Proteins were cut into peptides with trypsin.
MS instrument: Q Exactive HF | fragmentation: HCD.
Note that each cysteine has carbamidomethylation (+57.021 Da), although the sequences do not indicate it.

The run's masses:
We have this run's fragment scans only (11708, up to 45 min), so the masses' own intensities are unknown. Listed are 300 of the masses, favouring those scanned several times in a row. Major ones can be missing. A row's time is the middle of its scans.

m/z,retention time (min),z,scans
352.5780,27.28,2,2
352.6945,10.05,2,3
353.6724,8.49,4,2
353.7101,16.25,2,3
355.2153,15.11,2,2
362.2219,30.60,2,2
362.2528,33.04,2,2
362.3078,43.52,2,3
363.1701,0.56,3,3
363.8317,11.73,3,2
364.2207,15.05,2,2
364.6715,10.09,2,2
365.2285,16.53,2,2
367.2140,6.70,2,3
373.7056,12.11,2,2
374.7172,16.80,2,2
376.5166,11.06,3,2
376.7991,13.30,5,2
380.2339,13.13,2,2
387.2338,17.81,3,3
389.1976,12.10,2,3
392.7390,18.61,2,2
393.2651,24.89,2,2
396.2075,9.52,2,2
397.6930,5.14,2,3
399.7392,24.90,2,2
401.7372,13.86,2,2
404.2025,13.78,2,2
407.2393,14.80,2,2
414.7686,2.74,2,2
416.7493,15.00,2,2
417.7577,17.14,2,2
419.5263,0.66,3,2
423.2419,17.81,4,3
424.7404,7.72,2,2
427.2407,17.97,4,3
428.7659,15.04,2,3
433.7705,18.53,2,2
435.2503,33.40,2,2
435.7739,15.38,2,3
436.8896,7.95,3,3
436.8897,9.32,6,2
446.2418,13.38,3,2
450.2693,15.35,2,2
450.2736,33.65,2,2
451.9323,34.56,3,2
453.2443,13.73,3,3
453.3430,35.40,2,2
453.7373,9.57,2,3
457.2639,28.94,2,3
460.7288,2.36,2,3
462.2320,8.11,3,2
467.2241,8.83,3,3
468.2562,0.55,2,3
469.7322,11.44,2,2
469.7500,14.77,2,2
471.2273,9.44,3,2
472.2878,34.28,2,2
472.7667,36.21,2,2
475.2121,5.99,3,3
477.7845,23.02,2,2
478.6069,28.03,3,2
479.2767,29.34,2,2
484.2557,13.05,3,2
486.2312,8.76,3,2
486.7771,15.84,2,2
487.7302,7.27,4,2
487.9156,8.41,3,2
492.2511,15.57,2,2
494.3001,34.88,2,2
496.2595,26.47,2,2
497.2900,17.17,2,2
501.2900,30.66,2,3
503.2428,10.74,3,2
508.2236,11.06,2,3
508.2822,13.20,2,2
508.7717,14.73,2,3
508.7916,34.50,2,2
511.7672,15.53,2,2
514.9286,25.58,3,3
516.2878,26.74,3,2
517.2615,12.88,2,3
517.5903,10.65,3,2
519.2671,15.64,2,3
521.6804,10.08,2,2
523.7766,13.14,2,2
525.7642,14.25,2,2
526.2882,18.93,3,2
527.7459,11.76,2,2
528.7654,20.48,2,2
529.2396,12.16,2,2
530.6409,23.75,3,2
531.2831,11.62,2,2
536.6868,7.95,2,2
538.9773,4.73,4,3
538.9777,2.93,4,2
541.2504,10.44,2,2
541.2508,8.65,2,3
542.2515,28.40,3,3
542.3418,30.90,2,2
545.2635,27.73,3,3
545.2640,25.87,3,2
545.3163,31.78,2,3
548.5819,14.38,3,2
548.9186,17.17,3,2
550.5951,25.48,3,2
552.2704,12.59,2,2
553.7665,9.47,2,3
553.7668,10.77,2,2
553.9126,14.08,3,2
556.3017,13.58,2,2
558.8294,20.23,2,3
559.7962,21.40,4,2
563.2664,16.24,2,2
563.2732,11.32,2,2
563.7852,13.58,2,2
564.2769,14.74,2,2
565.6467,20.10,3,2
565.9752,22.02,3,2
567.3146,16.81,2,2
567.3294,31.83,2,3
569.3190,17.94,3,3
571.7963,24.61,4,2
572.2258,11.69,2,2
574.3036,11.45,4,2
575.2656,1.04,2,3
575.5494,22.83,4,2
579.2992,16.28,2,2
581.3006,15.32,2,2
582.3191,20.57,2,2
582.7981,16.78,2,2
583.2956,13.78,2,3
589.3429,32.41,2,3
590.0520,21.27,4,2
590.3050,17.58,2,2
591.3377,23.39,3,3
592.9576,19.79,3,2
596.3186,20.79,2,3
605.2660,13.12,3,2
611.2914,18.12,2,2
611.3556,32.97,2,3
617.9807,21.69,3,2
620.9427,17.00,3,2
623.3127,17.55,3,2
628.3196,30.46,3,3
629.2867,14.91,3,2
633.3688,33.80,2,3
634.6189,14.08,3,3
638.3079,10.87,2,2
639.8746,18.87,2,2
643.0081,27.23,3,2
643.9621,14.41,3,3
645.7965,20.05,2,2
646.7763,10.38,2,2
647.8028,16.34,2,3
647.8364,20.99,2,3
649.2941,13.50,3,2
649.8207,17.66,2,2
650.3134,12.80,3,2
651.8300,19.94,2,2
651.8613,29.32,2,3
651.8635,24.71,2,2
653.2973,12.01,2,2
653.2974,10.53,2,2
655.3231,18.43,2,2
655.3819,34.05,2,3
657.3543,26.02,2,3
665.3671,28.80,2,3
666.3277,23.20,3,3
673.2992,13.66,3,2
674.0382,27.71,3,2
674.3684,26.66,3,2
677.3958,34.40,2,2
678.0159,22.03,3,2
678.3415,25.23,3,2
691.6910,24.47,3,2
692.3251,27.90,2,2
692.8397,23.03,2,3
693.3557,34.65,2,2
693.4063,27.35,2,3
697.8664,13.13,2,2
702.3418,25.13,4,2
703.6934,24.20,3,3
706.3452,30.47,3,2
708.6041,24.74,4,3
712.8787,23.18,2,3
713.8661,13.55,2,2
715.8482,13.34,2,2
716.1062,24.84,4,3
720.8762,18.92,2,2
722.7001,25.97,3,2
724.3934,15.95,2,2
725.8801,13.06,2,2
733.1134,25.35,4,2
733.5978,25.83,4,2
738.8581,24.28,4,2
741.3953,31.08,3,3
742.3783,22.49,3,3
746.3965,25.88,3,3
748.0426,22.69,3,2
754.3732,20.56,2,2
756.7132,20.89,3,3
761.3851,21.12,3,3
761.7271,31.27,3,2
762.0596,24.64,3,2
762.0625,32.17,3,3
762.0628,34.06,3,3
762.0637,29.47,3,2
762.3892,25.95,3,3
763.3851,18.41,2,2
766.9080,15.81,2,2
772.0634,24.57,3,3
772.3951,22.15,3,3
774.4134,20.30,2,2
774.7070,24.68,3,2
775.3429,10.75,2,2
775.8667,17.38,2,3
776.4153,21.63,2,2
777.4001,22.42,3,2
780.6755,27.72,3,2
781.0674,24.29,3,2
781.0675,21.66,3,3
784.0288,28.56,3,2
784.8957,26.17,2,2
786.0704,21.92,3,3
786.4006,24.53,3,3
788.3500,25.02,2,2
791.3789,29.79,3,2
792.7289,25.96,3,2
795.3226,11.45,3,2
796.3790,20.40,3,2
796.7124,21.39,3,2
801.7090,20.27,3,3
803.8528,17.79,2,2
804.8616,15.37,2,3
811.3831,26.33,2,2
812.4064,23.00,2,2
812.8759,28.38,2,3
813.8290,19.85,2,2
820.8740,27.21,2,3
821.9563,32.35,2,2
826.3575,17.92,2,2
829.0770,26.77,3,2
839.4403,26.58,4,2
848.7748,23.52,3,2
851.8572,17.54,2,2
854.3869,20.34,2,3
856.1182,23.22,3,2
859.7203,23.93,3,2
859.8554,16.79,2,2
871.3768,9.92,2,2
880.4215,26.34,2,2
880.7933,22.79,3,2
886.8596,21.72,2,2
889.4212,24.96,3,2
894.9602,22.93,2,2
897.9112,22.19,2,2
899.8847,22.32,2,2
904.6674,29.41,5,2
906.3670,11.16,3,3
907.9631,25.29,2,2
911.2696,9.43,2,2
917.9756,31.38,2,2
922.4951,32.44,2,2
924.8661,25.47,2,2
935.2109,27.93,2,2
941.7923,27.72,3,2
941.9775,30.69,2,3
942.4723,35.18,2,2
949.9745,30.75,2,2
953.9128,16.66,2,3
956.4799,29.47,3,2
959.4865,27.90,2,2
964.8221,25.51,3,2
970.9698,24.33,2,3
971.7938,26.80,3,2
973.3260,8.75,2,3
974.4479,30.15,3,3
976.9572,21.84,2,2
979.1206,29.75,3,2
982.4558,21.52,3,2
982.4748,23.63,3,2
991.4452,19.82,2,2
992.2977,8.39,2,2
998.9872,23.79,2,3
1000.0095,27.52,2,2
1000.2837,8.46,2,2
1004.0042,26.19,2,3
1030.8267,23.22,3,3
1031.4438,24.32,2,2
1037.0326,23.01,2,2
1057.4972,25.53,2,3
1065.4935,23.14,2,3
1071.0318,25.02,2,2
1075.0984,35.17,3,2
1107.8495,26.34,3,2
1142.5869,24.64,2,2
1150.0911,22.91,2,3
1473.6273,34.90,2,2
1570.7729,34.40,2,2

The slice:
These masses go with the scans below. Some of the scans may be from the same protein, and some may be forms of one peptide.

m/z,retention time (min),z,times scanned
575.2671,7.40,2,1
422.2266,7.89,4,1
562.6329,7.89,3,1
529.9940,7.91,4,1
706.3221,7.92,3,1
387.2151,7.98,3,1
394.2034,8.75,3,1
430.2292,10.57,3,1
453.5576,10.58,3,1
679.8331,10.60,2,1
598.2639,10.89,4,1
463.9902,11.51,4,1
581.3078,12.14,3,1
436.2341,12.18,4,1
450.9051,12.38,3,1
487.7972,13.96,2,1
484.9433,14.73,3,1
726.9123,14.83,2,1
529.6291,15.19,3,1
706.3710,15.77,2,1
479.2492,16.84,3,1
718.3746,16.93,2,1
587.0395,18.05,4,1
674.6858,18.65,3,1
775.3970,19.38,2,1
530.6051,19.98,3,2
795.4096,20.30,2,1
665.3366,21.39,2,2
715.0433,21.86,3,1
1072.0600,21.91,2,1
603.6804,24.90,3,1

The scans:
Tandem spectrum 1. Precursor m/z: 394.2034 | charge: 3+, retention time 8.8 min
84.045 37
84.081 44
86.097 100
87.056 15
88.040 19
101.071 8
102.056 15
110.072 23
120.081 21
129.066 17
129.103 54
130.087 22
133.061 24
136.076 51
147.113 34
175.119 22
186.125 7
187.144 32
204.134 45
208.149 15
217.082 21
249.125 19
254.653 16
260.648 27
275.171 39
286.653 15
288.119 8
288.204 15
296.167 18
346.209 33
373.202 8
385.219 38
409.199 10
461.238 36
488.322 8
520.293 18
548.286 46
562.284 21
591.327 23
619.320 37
Best match: IRDYATDAAGK
Posterior probability: 0.99
Other candidates: none found
Ion assignments: immonium K-NH3 at 84.081; immonium L/I at 86.097; immonium D at 88.040; internal AG-CO at 101.071; internal AG at 129.066; y1-H2O at 129.103; y1-NH3 at 130.087; immonium Y at 136.076; y1 at 147.113; y2-H2O at 186.125; y2 at 204.134; internal TD at 217.082; y3 at 275.171; internal ATD at 288.119; y4 at 346.209; b3 at 385.219; b7-H2O²⁺ at 409.199; y5 at 461.238; b4 at 548.286; y6 at 562.284; a5 at 591.327; b5 at 619.320

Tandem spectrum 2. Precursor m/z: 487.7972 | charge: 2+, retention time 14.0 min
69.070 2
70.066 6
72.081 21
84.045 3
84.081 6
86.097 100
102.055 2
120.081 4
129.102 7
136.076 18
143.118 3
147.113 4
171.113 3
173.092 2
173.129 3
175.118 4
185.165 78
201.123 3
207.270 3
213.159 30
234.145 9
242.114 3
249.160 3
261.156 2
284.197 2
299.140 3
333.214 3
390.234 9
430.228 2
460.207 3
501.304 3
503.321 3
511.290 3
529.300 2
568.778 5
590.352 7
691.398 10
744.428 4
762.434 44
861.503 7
Best match: IVATSLGVSK
Posterior probability: 0.99
Other candidates: none found
Ion assignments: immonium V at 72.081; immonium K-NH3 at 84.081; immonium L/I at 86.097; y1-H2O at 129.102; internal VA-CO at 143.118; y1 at 147.113; internal VA at 171.113; internal AT at 173.092; internal SL-CO at 173.129; a2 at 185.165; internal SL at 201.123; b2 at 213.159; y2 at 234.145; b3 at 284.197; y3 at 333.214; y4 at 390.234; y5 at 503.321; y6 at 590.352; y7 at 691.398; y8-H2O at 744.428; y8 at 762.434; y9 at 861.503

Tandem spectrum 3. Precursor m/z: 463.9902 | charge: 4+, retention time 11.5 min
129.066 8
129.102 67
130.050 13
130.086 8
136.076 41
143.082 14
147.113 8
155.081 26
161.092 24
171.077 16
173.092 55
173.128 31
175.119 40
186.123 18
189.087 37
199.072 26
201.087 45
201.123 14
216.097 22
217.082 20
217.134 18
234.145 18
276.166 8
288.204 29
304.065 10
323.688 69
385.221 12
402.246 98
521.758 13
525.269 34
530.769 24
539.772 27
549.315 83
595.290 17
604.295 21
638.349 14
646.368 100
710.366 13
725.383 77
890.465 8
Best match: STSKKGVSSESEPFNLR
Posterior probability: 0.99
Other candidates: none found
Ion assignments: a2 at 161.092; b2-H2O at 171.077; y1 at 175.119; internal KG at 186.123; b2 at 189.087; internal SE-H2O at 199.072; internal SE at 217.082; y2 at 288.204; y5²⁺ at 323.688; y3-NH3 at 385.221; y3 at 402.246; b11-H2O²⁺ at 530.769; b11²⁺ at 539.772; y4 at 549.315; b12-H2O²⁺ at 595.290; b12²⁺ at 604.295; y5 at 646.368

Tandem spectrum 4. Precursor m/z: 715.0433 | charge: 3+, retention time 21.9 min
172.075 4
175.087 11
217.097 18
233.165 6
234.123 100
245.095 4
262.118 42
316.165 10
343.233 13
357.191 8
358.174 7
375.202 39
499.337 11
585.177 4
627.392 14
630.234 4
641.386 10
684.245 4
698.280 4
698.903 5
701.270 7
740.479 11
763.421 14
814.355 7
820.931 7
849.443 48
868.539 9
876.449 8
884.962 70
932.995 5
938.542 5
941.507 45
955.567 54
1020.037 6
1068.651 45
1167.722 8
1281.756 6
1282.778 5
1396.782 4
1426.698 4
Best match: NFLAGDEDNVISQIQRPVK
Posterior probability: 0.99
Other candidates: none found
Ion assignments: a2 at 234.123; b2-NH3 at 245.095; b2 at 262.118; y3 at 343.233; b3-H2O at 357.191; b3-NH3 at 358.174; b3 at 375.202; y4 at 499.337; y5 at 627.392; y11²⁺ at 641.386; y12²⁺ at 698.903; y6 at 740.479; y13²⁺ at 763.421; y14²⁺ at 820.931; y15²⁺ at 849.443; y7 at 868.539; y16-NH3²⁺ at 876.449; y16²⁺ at 884.962; y17-NH3²⁺ at 932.995; y8-NH3 at 938.542; y17²⁺ at 941.507; y8 at 955.567; y9 at 1068.651; y10 at 1167.722; y11 at 1281.756; y12 at 1396.782

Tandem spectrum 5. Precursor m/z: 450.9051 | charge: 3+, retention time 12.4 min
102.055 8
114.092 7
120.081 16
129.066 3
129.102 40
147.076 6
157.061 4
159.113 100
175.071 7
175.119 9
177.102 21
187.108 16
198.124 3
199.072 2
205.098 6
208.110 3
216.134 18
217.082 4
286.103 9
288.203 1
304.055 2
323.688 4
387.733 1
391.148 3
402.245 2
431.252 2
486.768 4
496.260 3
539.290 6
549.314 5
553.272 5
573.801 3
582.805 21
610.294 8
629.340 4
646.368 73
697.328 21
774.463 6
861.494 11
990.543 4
Best match: SVSSESKPFNLR
Posterior probability: 0.99
Other candidates: none found
Ion assignments: immonium E at 102.055; immonium F at 120.081; internal SS-CO at 147.076; internal SS-H2O at 157.061; a2 at 159.113; internal SS at 175.071; y1 at 175.119; b2 at 187.108; internal SK-H2O at 198.124; internal SE-H2O at 199.072; internal SK at 216.134; internal SE at 217.082; y2 at 288.203; y5²⁺ at 323.688; y6²⁺ at 387.733; internal SSES at 391.148; y3 at 402.245; y7²⁺ at 431.252; y8-H2O²⁺ at 486.768; y9²⁺ at 539.290; y4 at 549.314; y10-H2O²⁺ at 573.801; y10²⁺ at 582.805; y5-NH3 at 629.340; y5 at 646.368; y6 at 774.463; y7 at 861.494; y8 at 990.543

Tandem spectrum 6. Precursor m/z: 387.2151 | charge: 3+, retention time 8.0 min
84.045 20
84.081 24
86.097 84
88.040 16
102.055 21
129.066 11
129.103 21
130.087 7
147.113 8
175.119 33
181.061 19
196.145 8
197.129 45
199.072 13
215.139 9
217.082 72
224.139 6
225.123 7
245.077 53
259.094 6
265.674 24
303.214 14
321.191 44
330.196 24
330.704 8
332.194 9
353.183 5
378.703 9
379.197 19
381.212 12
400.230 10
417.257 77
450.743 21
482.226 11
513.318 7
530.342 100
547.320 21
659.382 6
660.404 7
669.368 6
Best match: QIEELSKNAK
Posterior probability: 0.75
Other candidates: QLEELSKNAK (confidence 0.15)
The sequence fits with Ile and with Leu.
Ion assignments, assuming the first: immonium E-H2O at 84.045; immonium K-NH3 at 84.081; immonium L/I at 86.097; immonium E at 102.055; y1-H2O at 129.103; y1-NH3 at 130.087; y1 at 147.113; b2-H2O at 224.139; b2-NH3 at 225.123; y6²⁺ at 330.704; y3 at 332.194; b3-H2O at 353.183; precursor-H2O³⁺ at 381.212; y8-H2O²⁺ at 450.743; b4-H2O at 482.226; y5 at 547.320; y6 at 660.404

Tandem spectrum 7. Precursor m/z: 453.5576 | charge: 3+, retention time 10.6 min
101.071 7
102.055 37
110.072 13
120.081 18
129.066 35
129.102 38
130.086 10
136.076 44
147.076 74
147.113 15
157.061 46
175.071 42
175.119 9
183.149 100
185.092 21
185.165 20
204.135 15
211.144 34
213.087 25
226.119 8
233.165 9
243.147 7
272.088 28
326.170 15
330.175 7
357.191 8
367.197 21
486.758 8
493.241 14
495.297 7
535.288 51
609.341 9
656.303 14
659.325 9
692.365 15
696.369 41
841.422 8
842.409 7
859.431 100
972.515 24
Best match: SSDPIYSNKYGK
Posterior probability: 0.99
Other candidates: none found
Ion assignments: y1-H2O at 129.102; y1-NH3 at 130.086; immonium Y at 136.076; a2 at 147.076; y1 at 147.113; b2-H2O at 157.061; b2 at 175.071; internal PI-CO at 183.149; internal DP-CO at 185.092; y2 at 204.135; internal PI at 211.144; internal DP at 213.087; internal NK at 243.147; b3-H2O at 272.088; internal DPI at 326.170; internal SNK at 330.175; y9³⁺ at 357.191; y3 at 367.197; y8²⁺ at 486.758; internal YSNK at 493.241; y4 at 495.297; y9²⁺ at 535.288; y5 at 609.341; y6 at 696.369; y7-H2O at 841.422; y7-NH3 at 842.409; y7 at 859.431; y8 at 972.515

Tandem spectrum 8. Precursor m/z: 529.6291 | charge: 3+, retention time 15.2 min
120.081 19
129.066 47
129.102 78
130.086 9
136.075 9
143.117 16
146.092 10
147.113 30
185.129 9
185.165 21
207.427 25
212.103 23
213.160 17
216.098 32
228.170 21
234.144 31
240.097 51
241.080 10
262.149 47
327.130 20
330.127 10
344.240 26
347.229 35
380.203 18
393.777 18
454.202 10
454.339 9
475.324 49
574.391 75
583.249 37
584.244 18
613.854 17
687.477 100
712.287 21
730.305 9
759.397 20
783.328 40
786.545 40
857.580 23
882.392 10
Best match: QQSQEEAVIVKLSK
Posterior probability: 0.99
Other candidates: none found
Ion assignments: y1-H2O at 129.102; y1-NH3 at 130.086; y1 at 147.113; internal VI-CO at 185.165; internal VI at 213.160; internal QS at 216.098; internal VK at 228.170; y2 at 234.144; b2-NH3 at 240.097; b3-NH3 at 327.130; internal EEA at 330.127; y6²⁺ at 344.240; y3 at 347.229; y7²⁺ at 393.777; b4-H2O at 454.202; internal IVKL at 454.339; y4 at 475.324; y5 at 574.391; b5-H2O at 583.249; y11-NH3²⁺ at 613.854; y6 at 687.477; b6-H2O at 712.287; b6 at 730.305; b7-H2O at 783.328; y7 at 786.545; y8 at 857.580; b8-H2O at 882.392

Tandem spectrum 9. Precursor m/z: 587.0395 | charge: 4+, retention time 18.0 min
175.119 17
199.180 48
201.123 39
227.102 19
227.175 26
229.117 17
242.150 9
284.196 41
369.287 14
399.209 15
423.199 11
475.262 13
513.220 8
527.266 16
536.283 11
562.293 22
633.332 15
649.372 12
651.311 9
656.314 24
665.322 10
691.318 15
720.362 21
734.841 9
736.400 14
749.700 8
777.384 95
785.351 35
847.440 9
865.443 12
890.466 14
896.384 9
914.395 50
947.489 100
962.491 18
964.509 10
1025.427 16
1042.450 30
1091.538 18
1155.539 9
Best match: VEDGLHIISPELQEEEQSHR
Posterior probability: 0.99
Other candidates: none found
Ion assignments: y1 at 175.119; a2 at 201.123; b2 at 229.117; y3 at 399.209; internal DGLH at 423.199; y8-NH3²⁺ at 513.220; y4 at 527.266; b6 at 651.311; y5 at 656.314; y11²⁺ at 691.318; y12²⁺ at 734.841; y6 at 785.351; y7-H2O at 896.384; y7 at 914.395; b9 at 964.509; y8-NH3 at 1025.427; y8 at 1042.450; y9 at 1155.539

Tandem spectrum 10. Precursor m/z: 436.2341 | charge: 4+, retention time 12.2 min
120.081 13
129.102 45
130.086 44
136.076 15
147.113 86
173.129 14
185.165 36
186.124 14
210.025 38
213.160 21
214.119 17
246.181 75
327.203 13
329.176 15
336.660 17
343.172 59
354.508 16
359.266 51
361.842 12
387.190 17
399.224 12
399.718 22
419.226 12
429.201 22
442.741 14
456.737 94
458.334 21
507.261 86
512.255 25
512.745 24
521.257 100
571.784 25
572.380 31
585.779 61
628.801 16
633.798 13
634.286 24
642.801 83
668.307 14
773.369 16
Best match: DRRQEINEENVIVK
Posterior probability: 0.99
Other candidates: none found
Ion assignments: y1-H2O at 129.102; y1-NH3 at 130.086; y1 at 147.113; internal VI-CO at 185.165; internal NV-CO at 186.124; internal VI at 213.160; internal NV at 214.119; y2 at 246.181; internal NVI at 327.203; b5²⁺ at 343.172; y3 at 359.266; b6²⁺ at 399.718; b7²⁺ at 456.737; y4 at 458.334; b8-H2O²⁺ at 512.255; b8-NH3²⁺ at 512.745; b8²⁺ at 521.257; y5 at 572.380; b9²⁺ at 585.779; b10-H2O²⁺ at 633.798; b10-NH3²⁺ at 634.286; b10²⁺ at 642.801; b5-NH3 at 668.307

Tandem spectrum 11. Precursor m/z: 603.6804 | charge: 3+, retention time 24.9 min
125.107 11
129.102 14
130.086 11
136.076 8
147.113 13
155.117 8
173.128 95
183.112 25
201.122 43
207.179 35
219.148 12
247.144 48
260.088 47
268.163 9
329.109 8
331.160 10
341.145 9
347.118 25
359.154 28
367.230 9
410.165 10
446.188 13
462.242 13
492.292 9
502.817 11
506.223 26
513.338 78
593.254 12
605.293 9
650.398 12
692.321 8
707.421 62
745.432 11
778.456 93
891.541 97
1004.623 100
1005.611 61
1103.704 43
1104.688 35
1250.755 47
Best match: LSSGDVFVILAGHPVAVK
Posterior probability: 0.99
Other candidates: none found
Ion assignments: y1-H2O at 129.102; y1-NH3 at 130.086; y1 at 147.113; a2 at 173.128; b2-H2O at 183.112; b2 at 201.122; internal VF-CO at 219.148; internal VF at 247.144; internal SGD at 260.088; internal PVA at 268.163; internal SSGD at 347.118; internal SGDV at 359.154; y10²⁺ at 502.817; y5 at 513.338; y6 at 650.398; y7 at 707.421; y8 at 778.456; y9 at 891.541; y10 at 1004.623; y11 at 1103.704; y12 at 1250.755

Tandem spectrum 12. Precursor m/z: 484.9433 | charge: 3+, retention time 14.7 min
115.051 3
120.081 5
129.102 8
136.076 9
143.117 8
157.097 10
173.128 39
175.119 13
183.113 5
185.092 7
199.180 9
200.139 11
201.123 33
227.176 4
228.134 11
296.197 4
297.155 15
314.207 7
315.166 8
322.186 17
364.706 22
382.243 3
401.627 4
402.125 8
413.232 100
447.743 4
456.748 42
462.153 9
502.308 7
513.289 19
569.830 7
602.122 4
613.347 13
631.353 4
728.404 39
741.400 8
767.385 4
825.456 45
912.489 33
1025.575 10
Best match: GGLSIISPPEKQAR
Posterior probability: 0.99
Other candidates: none found
Ion assignments: b2 at 115.051; internal SP-CO at 157.097; internal LS-CO at 173.128; y1 at 175.119; internal LS-H2O at 183.113; internal SP at 185.092; internal II-CO at 199.180; a3 at 200.139; internal LS at 201.123; internal II at 227.176; b3 at 228.134; internal LSI-H2O at 296.197; b4-H2O at 297.155; internal LSI at 314.207; b4 at 315.166; y6²⁺ at 364.706; y7²⁺ at 413.232; y8-H2O²⁺ at 447.743; y8²⁺ at 456.748; y4 at 502.308; y9²⁺ at 513.289; y10²⁺ at 569.830; y11²⁺ at 613.347; y5 at 631.353; y6 at 728.404; y7 at 825.456; y8 at 912.489; y9 at 1025.575

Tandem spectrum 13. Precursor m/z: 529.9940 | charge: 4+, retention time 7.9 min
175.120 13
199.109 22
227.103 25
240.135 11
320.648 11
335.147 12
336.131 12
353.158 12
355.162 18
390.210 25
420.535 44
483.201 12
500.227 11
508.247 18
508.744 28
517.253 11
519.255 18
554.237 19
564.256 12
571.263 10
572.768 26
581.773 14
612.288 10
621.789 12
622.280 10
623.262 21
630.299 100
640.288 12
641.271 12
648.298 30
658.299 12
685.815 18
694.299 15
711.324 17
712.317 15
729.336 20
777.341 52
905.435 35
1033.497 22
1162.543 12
Best match: QSHFASAEPEQKEEESQR
Posterior probability: 0.99
Other candidates: none found
Ion assignments: y1 at 175.120; internal EP-CO at 199.109; internal EP at 227.103; b6-H2O²⁺ at 320.648; b3-H2O at 335.147; b3-NH3 at 336.131; b3 at 353.158; internal PEQ at 355.162; y3 at 390.210; y10³⁺ at 420.535; b4-NH3 at 483.201; b4 at 500.227; y8-H2O²⁺ at 508.247; y8²⁺ at 517.253; y4 at 519.255; b5-NH3 at 554.237; b5 at 571.263; y9-H2O²⁺ at 572.768; y9²⁺ at 581.773; y10-NH3²⁺ at 621.789; y10²⁺ at 630.299; b6-H2O at 640.288; b6-NH3 at 641.271; y5 at 648.298; b6 at 658.299; y11-H2O²⁺ at 685.815; b7-H2O at 711.324; b7 at 729.336; y6 at 777.341; y7 at 905.435; y8 at 1033.497; y9 at 1162.543

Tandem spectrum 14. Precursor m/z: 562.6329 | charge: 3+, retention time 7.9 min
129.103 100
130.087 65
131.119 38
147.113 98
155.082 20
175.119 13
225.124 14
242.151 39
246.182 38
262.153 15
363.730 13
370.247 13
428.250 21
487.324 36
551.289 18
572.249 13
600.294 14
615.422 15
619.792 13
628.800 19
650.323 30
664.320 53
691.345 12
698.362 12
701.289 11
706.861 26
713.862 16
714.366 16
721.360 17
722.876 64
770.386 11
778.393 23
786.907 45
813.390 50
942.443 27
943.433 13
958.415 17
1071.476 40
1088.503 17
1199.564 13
Best match: LQGRNEDEEKGAIVK
Posterior probability: 0.99
Other candidates: none found
Ion assignments: y1-H2O at 129.103; y1-NH3 at 130.087; y1 at 147.113; b2-NH3 at 225.124; b2 at 242.151; y2 at 246.182; y7-H2O²⁺ at 363.730; internal KGAI at 370.247; y8-H2O²⁺ at 428.250; y5 at 487.324; b10²⁺ at 600.294; y6 at 615.422; b11-H2O²⁺ at 619.792; b11²⁺ at 628.800; b12²⁺ at 664.320; b6 at 698.362; y13-NH3²⁺ at 714.366; y13²⁺ at 722.876; y14-NH3²⁺ at 778.393; y14²⁺ at 786.907; b7 at 813.390; b8 at 942.443; b9 at 1071.476; b10 at 1199.564

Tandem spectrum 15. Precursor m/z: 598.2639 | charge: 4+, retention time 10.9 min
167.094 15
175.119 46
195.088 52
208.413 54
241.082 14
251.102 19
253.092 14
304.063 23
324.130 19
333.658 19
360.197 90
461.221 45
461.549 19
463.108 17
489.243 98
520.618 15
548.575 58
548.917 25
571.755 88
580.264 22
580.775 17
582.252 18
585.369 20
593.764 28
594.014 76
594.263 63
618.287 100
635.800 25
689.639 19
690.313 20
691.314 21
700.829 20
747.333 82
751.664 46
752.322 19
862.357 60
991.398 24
Best match: HGEWRPSYEKEEDEEEGQR
Posterior probability: 0.99
Other candidates: none found
Ion assignments: a2 at 167.094; y1 at 175.119; b2 at 195.088; internal SY at 251.102; b3 at 324.130; b5²⁺ at 333.658; y3 at 360.197; y4 at 489.243; b13³⁺ at 548.575; b9²⁺ at 571.755; precursor-H2O⁴⁺ at 593.764; precursor-NH3⁴⁺ at 594.014; precursor-NH3⁴⁺ 13C at 594.263; y5 at 618.287; b10²⁺ at 635.800; y16³⁺ at 689.639; b11-H2O²⁺ at 691.314; y6 at 747.333; y18³⁺ at 751.664; y7 at 862.357; y8 at 991.398

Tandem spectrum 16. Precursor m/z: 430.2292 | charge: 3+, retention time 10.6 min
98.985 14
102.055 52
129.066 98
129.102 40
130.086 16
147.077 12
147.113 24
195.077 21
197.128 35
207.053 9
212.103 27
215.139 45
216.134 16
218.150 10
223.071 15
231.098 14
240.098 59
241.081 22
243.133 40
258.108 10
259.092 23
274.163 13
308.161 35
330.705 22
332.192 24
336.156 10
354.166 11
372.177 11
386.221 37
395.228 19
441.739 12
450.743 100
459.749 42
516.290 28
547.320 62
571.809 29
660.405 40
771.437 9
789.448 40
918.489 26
Best match: EQIEELSKNAK
Posterior probability: 0.99
Other candidates: none found
Ion assignments: a1 at 102.055; y1-H2O at 129.102; y1-NH3 at 130.086; y1 at 147.113; internal IE-CO at 215.139; internal SK at 216.134; y2 at 218.150; internal EE-CO at 231.098; b2-H2O at 240.098; b2-NH3 at 241.081; internal IE at 243.133; b2 at 258.108; internal EE at 259.092; y5²⁺ at 274.163; y6²⁺ at 330.705; y3 at 332.192; b3-NH3 at 354.166; internal IEE at 372.177; y7-H2O²⁺ at 386.221; y7²⁺ at 395.228; y8-H2O²⁺ at 450.743; y8²⁺ at 459.749; y9²⁺ at 516.290; y5 at 547.320; y10-NH3²⁺ at 571.809; y6 at 660.405; y7-H2O at 771.437; y7 at 789.448; y8 at 918.489

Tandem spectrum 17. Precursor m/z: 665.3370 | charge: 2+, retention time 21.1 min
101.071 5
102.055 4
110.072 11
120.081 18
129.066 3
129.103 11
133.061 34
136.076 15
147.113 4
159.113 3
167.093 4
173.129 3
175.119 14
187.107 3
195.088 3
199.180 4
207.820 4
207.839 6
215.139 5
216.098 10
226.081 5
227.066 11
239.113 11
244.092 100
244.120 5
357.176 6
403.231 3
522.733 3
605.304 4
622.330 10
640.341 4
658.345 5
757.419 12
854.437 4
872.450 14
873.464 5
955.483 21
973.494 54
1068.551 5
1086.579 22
Best match: QDIIEGEGLEAR
Posterior probability: 0.55
Other candidates: none found
Ion assignments: a1 at 101.071; immonium E at 102.055; y1 at 175.119; a2 at 216.098; b2-H2O at 226.081; b2-NH3 at 227.066; b2 at 244.092; b3 at 357.176; y9 at 973.494; y10 at 1086.579

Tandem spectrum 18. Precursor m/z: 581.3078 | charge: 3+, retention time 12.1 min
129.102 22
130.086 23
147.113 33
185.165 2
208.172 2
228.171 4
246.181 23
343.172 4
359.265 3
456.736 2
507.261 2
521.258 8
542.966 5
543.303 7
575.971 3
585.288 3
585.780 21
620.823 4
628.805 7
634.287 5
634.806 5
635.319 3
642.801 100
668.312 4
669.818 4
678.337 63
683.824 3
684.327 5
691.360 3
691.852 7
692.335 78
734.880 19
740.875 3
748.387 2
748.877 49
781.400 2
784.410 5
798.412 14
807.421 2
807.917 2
The same neutral mass as scan 10, at another charge and at about the same time. The peaks in common include that scan's b5²⁺, b7²⁺, b8²⁺, b9²⁺, b10²⁺, y1, y2 and y3.
Best match: DRRQEINEENVIVK
Posterior probability: 0.90
Other candidates: none found
Ion assignments: y1-H2O at 129.102; y1-NH3 at 130.086; y1 at 147.113; y2-H2O at 228.171; y2 at 246.181; b5²⁺ at 343.172; y3 at 359.265; b7²⁺ at 456.736; b8²⁺ at 521.258; y13³⁺ at 542.966; y13³⁺ 13C at 543.303; b9²⁺ at 585.780; b10-NH3²⁺ at 634.287; b10²⁺ at 642.801; b5-NH3 at 668.312; b11-NH3²⁺ at 683.824; b11-NH3²⁺ 13C at 684.327; b11²⁺ at 692.335; b12²⁺ at 748.877; b6-NH3 at 781.400

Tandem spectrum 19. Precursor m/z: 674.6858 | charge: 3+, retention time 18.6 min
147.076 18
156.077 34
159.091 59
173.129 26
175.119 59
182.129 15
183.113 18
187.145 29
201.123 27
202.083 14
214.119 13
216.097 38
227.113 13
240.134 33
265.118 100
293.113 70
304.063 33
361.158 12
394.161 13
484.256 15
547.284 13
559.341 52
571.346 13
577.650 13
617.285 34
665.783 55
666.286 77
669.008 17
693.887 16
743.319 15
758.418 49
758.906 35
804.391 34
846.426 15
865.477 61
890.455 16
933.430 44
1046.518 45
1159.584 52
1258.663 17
Best match: YETIEKVLLEEQEKDR
Posterior probability: 0.99
Other candidates: none found
Ion assignments: y1 at 175.119; a2 at 265.118; b2 at 293.113; b3 at 394.161; y4 at 547.284; precursor-NH3³⁺ at 669.008; y11²⁺ at 693.887; y12²⁺ at 758.418; y6 at 804.391; b7-NH3 at 846.426; y14²⁺ at 865.477; y7 at 933.430; y8 at 1046.518; y9 at 1159.584; y10 at 1258.663

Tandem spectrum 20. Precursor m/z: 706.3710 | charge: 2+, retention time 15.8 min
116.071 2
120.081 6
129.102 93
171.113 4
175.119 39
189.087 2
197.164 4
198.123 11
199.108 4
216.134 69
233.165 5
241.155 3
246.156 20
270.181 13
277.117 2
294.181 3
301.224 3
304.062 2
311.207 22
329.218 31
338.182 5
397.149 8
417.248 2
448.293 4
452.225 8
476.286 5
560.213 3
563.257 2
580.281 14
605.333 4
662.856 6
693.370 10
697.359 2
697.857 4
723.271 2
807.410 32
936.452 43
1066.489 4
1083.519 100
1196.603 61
Best match: SKIFENLQNYR
Posterior probability: 0.99
Other candidates: none found
Ion assignments: immonium F at 120.081; y1 at 175.119; b2-H2O at 198.123; b2-NH3 at 199.108; b2 at 216.134; internal FE at 277.117; a3 at 301.224; b3-H2O at 311.207; b3 at 329.218; y2 at 338.182; a4 at 448.293; y3 at 452.225; b4 at 476.286; y4-NH3 at 563.257; y4 at 580.281; b5 at 605.333; y10²⁺ at 662.856; y5 at 693.370; precursor-H2O²⁺ at 697.359; precursor-NH3²⁺ at 697.857; y6 at 807.410; y7 at 936.452; y8-NH3 at 1066.489; y8 at 1083.519; y9 at 1196.603

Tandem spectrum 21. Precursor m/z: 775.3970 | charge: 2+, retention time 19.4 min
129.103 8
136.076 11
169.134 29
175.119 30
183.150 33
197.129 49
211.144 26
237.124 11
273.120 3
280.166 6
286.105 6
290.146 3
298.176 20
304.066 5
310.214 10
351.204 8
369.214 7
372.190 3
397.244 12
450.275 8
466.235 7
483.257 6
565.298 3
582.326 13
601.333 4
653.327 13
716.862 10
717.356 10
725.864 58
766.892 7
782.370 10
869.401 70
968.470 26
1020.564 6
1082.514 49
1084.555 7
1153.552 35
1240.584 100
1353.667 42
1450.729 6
Best match: VPLSANVSESYLDR
Posterior probability: 0.99
Other candidates: none found
Ion assignments: immonium Y at 136.076; a2 at 169.134; y1 at 175.119; internal PL-CO at 183.150; b2 at 197.129; internal PL at 211.144; y2-NH3 at 273.120; internal PLS-H2O at 280.166; y2 at 290.146; internal PLS at 298.176; b3 at 310.214; internal PLSA at 369.214; internal SANV at 372.190; b4 at 397.244; b5-H2O at 450.275; internal PLSAN at 483.257; b6-NH3 at 565.298; b6 at 582.326; y5 at 653.327; y13-H2O²⁺ at 716.862; y13-NH3²⁺ at 717.356; y13²⁺ at 725.864; precursor-NH3²⁺ at 766.892; y6 at 782.370; y7 at 869.401; y8 at 968.470; y9 at 1082.514; y10 at 1153.552; y11 at 1240.584; y12 at 1353.667; y13 at 1450.729

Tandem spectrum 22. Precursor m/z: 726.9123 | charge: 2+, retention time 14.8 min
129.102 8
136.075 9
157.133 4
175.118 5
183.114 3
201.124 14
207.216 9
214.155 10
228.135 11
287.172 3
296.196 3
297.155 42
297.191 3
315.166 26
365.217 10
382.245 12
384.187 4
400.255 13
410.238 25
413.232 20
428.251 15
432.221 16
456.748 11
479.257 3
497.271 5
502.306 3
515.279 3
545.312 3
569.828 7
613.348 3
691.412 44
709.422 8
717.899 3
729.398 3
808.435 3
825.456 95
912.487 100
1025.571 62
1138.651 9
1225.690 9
The same neutral mass as scan 12, in a different charge state and at about the same time. Shared peaks include that scan's y4, y7, y7²⁺, y8, y8²⁺, y9, y10²⁺ and y11²⁺.
Best match: GGLSIISPPEKQAR
Posterior probability: 0.99
Other candidates: none found
Ion assignments: y1 at 175.118; internal LS-H2O at 183.114; internal LS at 201.124; b3 at 228.135; a4 at 287.172; b4-H2O at 297.155; b4 at 315.166; a5 at 400.255; b5-H2O at 410.238; y7²⁺ at 413.232; b5 at 428.251; y8²⁺ at 456.748; y4 at 502.306; y10²⁺ at 569.828; y11²⁺ at 613.348; precursor-H2O²⁺ at 717.899; y7-NH3 at 808.435; y7 at 825.456; y8 at 912.487; y9 at 1025.571; y10 at 1138.651; y11 at 1225.690

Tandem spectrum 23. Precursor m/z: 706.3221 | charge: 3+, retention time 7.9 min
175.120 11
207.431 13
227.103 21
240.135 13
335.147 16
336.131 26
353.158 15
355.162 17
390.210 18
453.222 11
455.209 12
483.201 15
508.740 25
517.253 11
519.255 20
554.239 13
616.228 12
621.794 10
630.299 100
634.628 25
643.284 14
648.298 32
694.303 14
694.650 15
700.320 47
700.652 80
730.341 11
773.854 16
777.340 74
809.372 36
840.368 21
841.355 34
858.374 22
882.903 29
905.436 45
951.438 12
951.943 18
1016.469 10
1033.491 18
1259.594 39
Same neutral mass as scan 13, in a different charge state and at about the same time. Shared peaks include that scan's y3, y4, y5, y6, y7, y8, y8²⁺ and y10²⁺.
Best match: QSHFASAEPEQKEEESQR
Posterior probability: 0.99
Other candidates: none found
Ion assignments: y1 at 175.120; internal EP at 227.103; b3-H2O at 335.147; b3-NH3 at 336.131; b3 at 353.158; internal PEQ at 355.162; y3 at 390.210; y7²⁺ at 453.222; b4-NH3 at 483.201; y8-NH3²⁺ at 508.740; y8²⁺ at 517.253; y4 at 519.255; b5-NH3 at 554.239; y10²⁺ at 630.299; y16³⁺ at 634.628; y5 at 648.298; precursor-H2O³⁺ at 700.320; precursor-NH3³⁺ at 700.652; y12²⁺ at 730.341; y13²⁺ at 773.854; y6 at 777.340; y14²⁺ at 809.372; b8-H2O at 840.368; b8-NH3 at 841.355; b8 at 858.374; y15²⁺ at 882.903; y7 at 905.436; y16²⁺ at 951.438; y16²⁺ 13C at 951.943; y8-NH3 at 1016.469; y8 at 1033.491; y10 at 1259.594

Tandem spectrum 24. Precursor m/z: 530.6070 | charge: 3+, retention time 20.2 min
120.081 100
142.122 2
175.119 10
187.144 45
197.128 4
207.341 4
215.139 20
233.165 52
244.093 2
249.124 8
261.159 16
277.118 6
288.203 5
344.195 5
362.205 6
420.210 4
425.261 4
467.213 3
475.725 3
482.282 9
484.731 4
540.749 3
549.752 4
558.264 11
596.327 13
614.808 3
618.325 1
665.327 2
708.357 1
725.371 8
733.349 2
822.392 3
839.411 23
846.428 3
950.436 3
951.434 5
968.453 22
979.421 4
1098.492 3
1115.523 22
Best match: FLTLFENENGHIR
Posterior probability: 0.99
Other candidates: none found
Ion assignments: immonium F at 120.081; y1 at 175.119; internal LT-CO at 187.144; internal LT-H2O at 197.128; internal LT at 215.139; a2 at 233.165; internal EN at 244.093; internal FE-CO at 249.124; b2 at 261.159; internal FE at 277.118; y2 at 288.203; b3-H2O at 344.195; b3 at 362.205; y7²⁺ at 420.210; y3 at 425.261; y8-H2O²⁺ at 475.725; y4 at 482.282; y8²⁺ at 484.731; y9-NH3²⁺ at 549.752; y9²⁺ at 558.264; y5 at 596.327; y10²⁺ at 614.808; y11²⁺ at 665.327; b12²⁺ at 708.357; y6 at 725.371; y7-NH3 at 822.392; y7 at 839.411; y8-H2O at 950.436; y8-NH3 at 951.434; y8 at 968.453; y9-NH3 at 1098.492; y9 at 1115.523

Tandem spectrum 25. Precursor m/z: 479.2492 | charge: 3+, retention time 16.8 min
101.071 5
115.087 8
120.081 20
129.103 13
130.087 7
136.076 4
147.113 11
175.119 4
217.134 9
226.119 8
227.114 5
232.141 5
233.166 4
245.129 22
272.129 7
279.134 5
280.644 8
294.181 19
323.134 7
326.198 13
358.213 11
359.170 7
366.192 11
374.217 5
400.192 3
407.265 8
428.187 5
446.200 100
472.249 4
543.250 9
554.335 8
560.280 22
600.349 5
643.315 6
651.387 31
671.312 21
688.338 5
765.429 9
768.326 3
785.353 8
Best match: SRSDPQNPFIFK
Posterior probability: 0.99
Other candidates: none found
Ion assignments: immonium Q at 101.071; immonium F at 120.081; y1-H2O at 129.103; y1-NH3 at 130.087; y1 at 147.113; internal PF-CO at 217.134; internal PQ at 226.119; b2-NH3 at 227.114; internal PF at 245.129; b5²⁺ at 272.129; y2 at 294.181; y5²⁺ at 326.198; internal PFI at 358.213; internal RSD at 359.170; y3 at 407.265; b4-H2O at 428.187; b4 at 446.200; b5 at 543.250; y4 at 554.335; a6 at 643.315; y5 at 651.387; b6 at 671.312; y6 at 765.429; b7-NH3 at 768.326; b7 at 785.353

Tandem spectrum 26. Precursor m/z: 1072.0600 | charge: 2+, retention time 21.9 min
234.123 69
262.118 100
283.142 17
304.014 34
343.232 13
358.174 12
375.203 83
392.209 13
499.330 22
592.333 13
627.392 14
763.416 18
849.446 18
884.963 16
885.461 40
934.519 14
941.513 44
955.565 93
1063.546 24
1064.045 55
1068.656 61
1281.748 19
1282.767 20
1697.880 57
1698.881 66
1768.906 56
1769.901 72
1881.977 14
The same neutral mass as scan 4, in a different charge state and at about the same time. Shared peaks include scan 4's y5, y8, y9, y11, y13²⁺, y15²⁺, y16²⁺ and y17²⁺.
Best match: NFLAGDEDNVISQIQRPVK
Posterior probability: 0.99
Other candidates: none found
Ion assignments: a2 at 234.123; b2 at 262.118; y3 at 343.232; b3-NH3 at 358.174; b3 at 375.203; y4 at 499.330; y5 at 627.392; y13²⁺ at 763.416; y15²⁺ at 849.446; y16²⁺ at 884.963; y17²⁺ at 941.513; y8 at 955.565; precursor-NH3²⁺ at 1063.546; precursor-NH3²⁺ 13C at 1064.045; y9 at 1068.656; y11 at 1281.748; y15 at 1697.880; y15 13C at 1698.881; y16 at 1768.906; y16 13C at 1769.901; y17 at 1881.977

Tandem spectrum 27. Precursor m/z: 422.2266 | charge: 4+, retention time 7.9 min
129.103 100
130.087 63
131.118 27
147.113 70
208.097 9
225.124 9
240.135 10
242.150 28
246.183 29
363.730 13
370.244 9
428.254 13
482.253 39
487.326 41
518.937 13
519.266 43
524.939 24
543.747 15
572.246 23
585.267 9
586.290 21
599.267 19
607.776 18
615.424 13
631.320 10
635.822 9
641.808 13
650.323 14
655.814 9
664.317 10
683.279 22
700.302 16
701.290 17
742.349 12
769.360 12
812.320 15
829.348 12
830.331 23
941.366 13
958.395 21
The same neutral mass as scan 14, in a different charge state and at about the same time. The peaks in common include scan 14's b2, b12²⁺, y1, y2, y5 and y6.
Best match: LQGRNEDEEKGAIVK
Posterior probability: 0.99
Other candidates: none found
Ion assignments: y1-H2O at 129.103; y1-NH3 at 130.087; y1 at 147.113; b2-NH3 at 225.124; b2 at 242.150; y2 at 246.183; y7-H2O²⁺ at 363.730; internal KGAI at 370.244; y8-H2O²⁺ at 428.254; y13³⁺ at 482.253; y5 at 487.326; y14³⁺ at 524.939; y6 at 615.424; b12²⁺ at 664.317

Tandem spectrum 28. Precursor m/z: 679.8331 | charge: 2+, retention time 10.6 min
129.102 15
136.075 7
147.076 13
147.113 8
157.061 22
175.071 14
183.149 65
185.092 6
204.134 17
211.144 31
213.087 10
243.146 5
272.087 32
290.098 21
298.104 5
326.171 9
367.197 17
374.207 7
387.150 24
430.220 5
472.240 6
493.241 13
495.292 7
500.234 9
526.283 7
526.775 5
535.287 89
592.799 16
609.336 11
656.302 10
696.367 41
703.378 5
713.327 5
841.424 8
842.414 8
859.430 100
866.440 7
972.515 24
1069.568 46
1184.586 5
The same neutral mass as scan 7, in a different charge state and at about the same time. Shared peaks include scan 7's y2, y3, y4, y5, y6, y7, y8 and y9²⁺.
Best match: SSDPIYSNKYGK
Posterior probability: 0.99
Other candidates: none found
Ion assignments: y1-H2O at 129.102; immonium Y at 136.075; a2 at 147.076; y1 at 147.113; b2-H2O at 157.061; b2 at 175.071; internal PI-CO at 183.149; internal DP-CO at 185.092; y2 at 204.134; internal PI at 211.144; internal DP at 213.087; internal NK at 243.146; b3-H2O at 272.087; b3 at 290.098; internal DPI at 326.171; y3 at 367.197; internal PIY at 374.207; b4 at 387.150; y7²⁺ at 430.220; a5 at 472.240; internal YSNK at 493.241; y4 at 495.292; b5 at 500.234; y9-H2O²⁺ at 526.283; y9-NH3²⁺ at 526.775; y9²⁺ at 535.287; y10²⁺ at 592.799; y5 at 609.336; y6 at 696.367; internal PIYSNK at 703.378; y7-H2O at 841.424; y7 at 859.430; y8 at 972.515; y9 at 1069.568; y10 at 1184.586

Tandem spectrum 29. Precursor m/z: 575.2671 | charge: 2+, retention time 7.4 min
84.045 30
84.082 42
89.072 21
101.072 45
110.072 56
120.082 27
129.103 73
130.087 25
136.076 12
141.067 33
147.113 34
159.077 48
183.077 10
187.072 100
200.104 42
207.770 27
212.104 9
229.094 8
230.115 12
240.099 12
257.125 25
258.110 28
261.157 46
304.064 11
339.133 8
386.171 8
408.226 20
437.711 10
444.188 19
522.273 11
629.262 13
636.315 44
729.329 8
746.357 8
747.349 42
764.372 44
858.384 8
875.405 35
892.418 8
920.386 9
Best match: GAEQQFNNNK
Posterior probability: 0.90
Other candidates: none found
Ion assignments: immonium E-H2O at 84.045; immonium K-NH3 at 84.082; a2 at 101.072; immonium F at 120.082; y1-H2O at 129.103; y1-NH3 at 130.087; y1 at 147.113; a3 at 230.115; b3-H2O at 240.099; b3 at 258.110; y2 at 261.157; b4 at 386.171; y5 at 636.315; y6-NH3 at 747.349; y6 at 764.372; y7-NH3 at 875.405

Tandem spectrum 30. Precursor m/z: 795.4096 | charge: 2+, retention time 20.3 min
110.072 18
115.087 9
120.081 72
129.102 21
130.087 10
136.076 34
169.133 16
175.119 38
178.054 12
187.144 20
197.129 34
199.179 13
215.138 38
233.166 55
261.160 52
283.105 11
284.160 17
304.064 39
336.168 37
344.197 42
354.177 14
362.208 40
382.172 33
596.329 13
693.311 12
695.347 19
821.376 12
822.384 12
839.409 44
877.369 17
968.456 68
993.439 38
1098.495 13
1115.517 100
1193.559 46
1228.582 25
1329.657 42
The same neutral mass as scan 24, in a different charge state and at about the same time. Shared peaks include scan 24's b2, b3, y1, y5, y7, y8 and y9.
Best match: FLTLFENENGHIR
Posterior probability: 0.99
Other candidates: none found
Ion assignments: immonium H at 110.072; immonium F at 120.081; y1 at 175.119; internal LT-CO at 187.144; internal LT-H2O at 197.129; internal LT at 215.138; a2 at 233.166; b2 at 261.160; b3-H2O at 344.197; b3 at 362.208; y5 at 596.329; y7-NH3 at 822.384; y7 at 839.409; y8 at 968.456; y9-NH3 at 1098.495; y9 at 1115.517; y11 at 1329.657

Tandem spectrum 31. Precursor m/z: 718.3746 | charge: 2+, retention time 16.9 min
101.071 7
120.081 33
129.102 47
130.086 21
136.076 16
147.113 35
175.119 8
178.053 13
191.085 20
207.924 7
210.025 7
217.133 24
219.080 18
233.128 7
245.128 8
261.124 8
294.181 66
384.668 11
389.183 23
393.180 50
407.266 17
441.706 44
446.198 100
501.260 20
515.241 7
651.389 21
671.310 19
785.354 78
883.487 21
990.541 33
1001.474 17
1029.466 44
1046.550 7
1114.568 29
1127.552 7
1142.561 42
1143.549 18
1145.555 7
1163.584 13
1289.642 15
The same neutral mass as scan 25, in a different charge state and at about the same time. Recurring here: scan 25's b4, b6, b7, y1, y2, y3 and y5.
Best match: SRSDPQNPFIFK
Posterior probability: 0.90
Other candidates: none found
Ion assignments: immonium Q at 101.071; immonium F at 120.081; y1-H2O at 129.102; y1-NH3 at 130.086; y1 at 147.113; internal PF-CO at 217.133; internal PF at 245.128; y2 at 294.181; b7-NH3²⁺ at 384.668; b7²⁺ at 393.180; y3 at 407.266; b8²⁺ at 441.706; b4 at 446.198; b9²⁺ at 515.241; y5 at 651.389; b6 at 671.310; b7 at 785.354; y8 at 990.541; a9 at 1001.474; b9 at 1029.466; a10 at 1114.568; b10 at 1142.561

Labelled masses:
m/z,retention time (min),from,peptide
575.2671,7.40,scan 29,GAEQQFNNNK
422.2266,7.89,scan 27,LQGRNEDEEKGAIVK
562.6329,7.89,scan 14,LQGRNEDEEKGAIVK
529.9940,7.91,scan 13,QSHFASAEPEQKEEESQR
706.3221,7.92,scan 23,QSHFASAEPEQKEEESQR
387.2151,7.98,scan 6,QIEELSKNAK (I or L uncertain)
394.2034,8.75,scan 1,IRDYATDAAGK
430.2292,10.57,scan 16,EQIEELSKNAK
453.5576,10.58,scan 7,SSDPIYSNKYGK
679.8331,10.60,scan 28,SSDPIYSNKYGK
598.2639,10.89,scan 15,HGEWRPSYEKEEDEEEGQR
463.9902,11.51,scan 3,STSKKGVSSESEPFNLR
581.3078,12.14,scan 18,DRRQEINEENVIVK
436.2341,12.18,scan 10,DRRQEINEENVIVK
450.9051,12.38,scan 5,SVSSESKPFNLR
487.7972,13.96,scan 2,IVATSLGVSK
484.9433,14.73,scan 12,GGLSIISPPEKQAR
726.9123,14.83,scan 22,GGLSIISPPEKQAR
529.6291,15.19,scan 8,QQSQEEAVIVKLSK
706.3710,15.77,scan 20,SKIFENLQNYR
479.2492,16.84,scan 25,SRSDPQNPFIFK
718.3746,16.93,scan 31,SRSDPQNPFIFK
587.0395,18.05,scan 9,VEDGLHIISPELQEEEQSHR
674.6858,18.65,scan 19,YETIEKVLLEEQEKDR
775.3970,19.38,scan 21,VPLSANVSESYLDR
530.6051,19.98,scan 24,FLTLFENENGHIR
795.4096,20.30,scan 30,FLTLFENENGHIR
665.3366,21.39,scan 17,QDIIEGEGLEAR (uncertain)
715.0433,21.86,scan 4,NFLAGDEDNVISQIQRPVK
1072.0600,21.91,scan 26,NFLAGDEDNVISQIQRPVK
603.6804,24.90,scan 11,LSSGDVFVILAGHPVAVK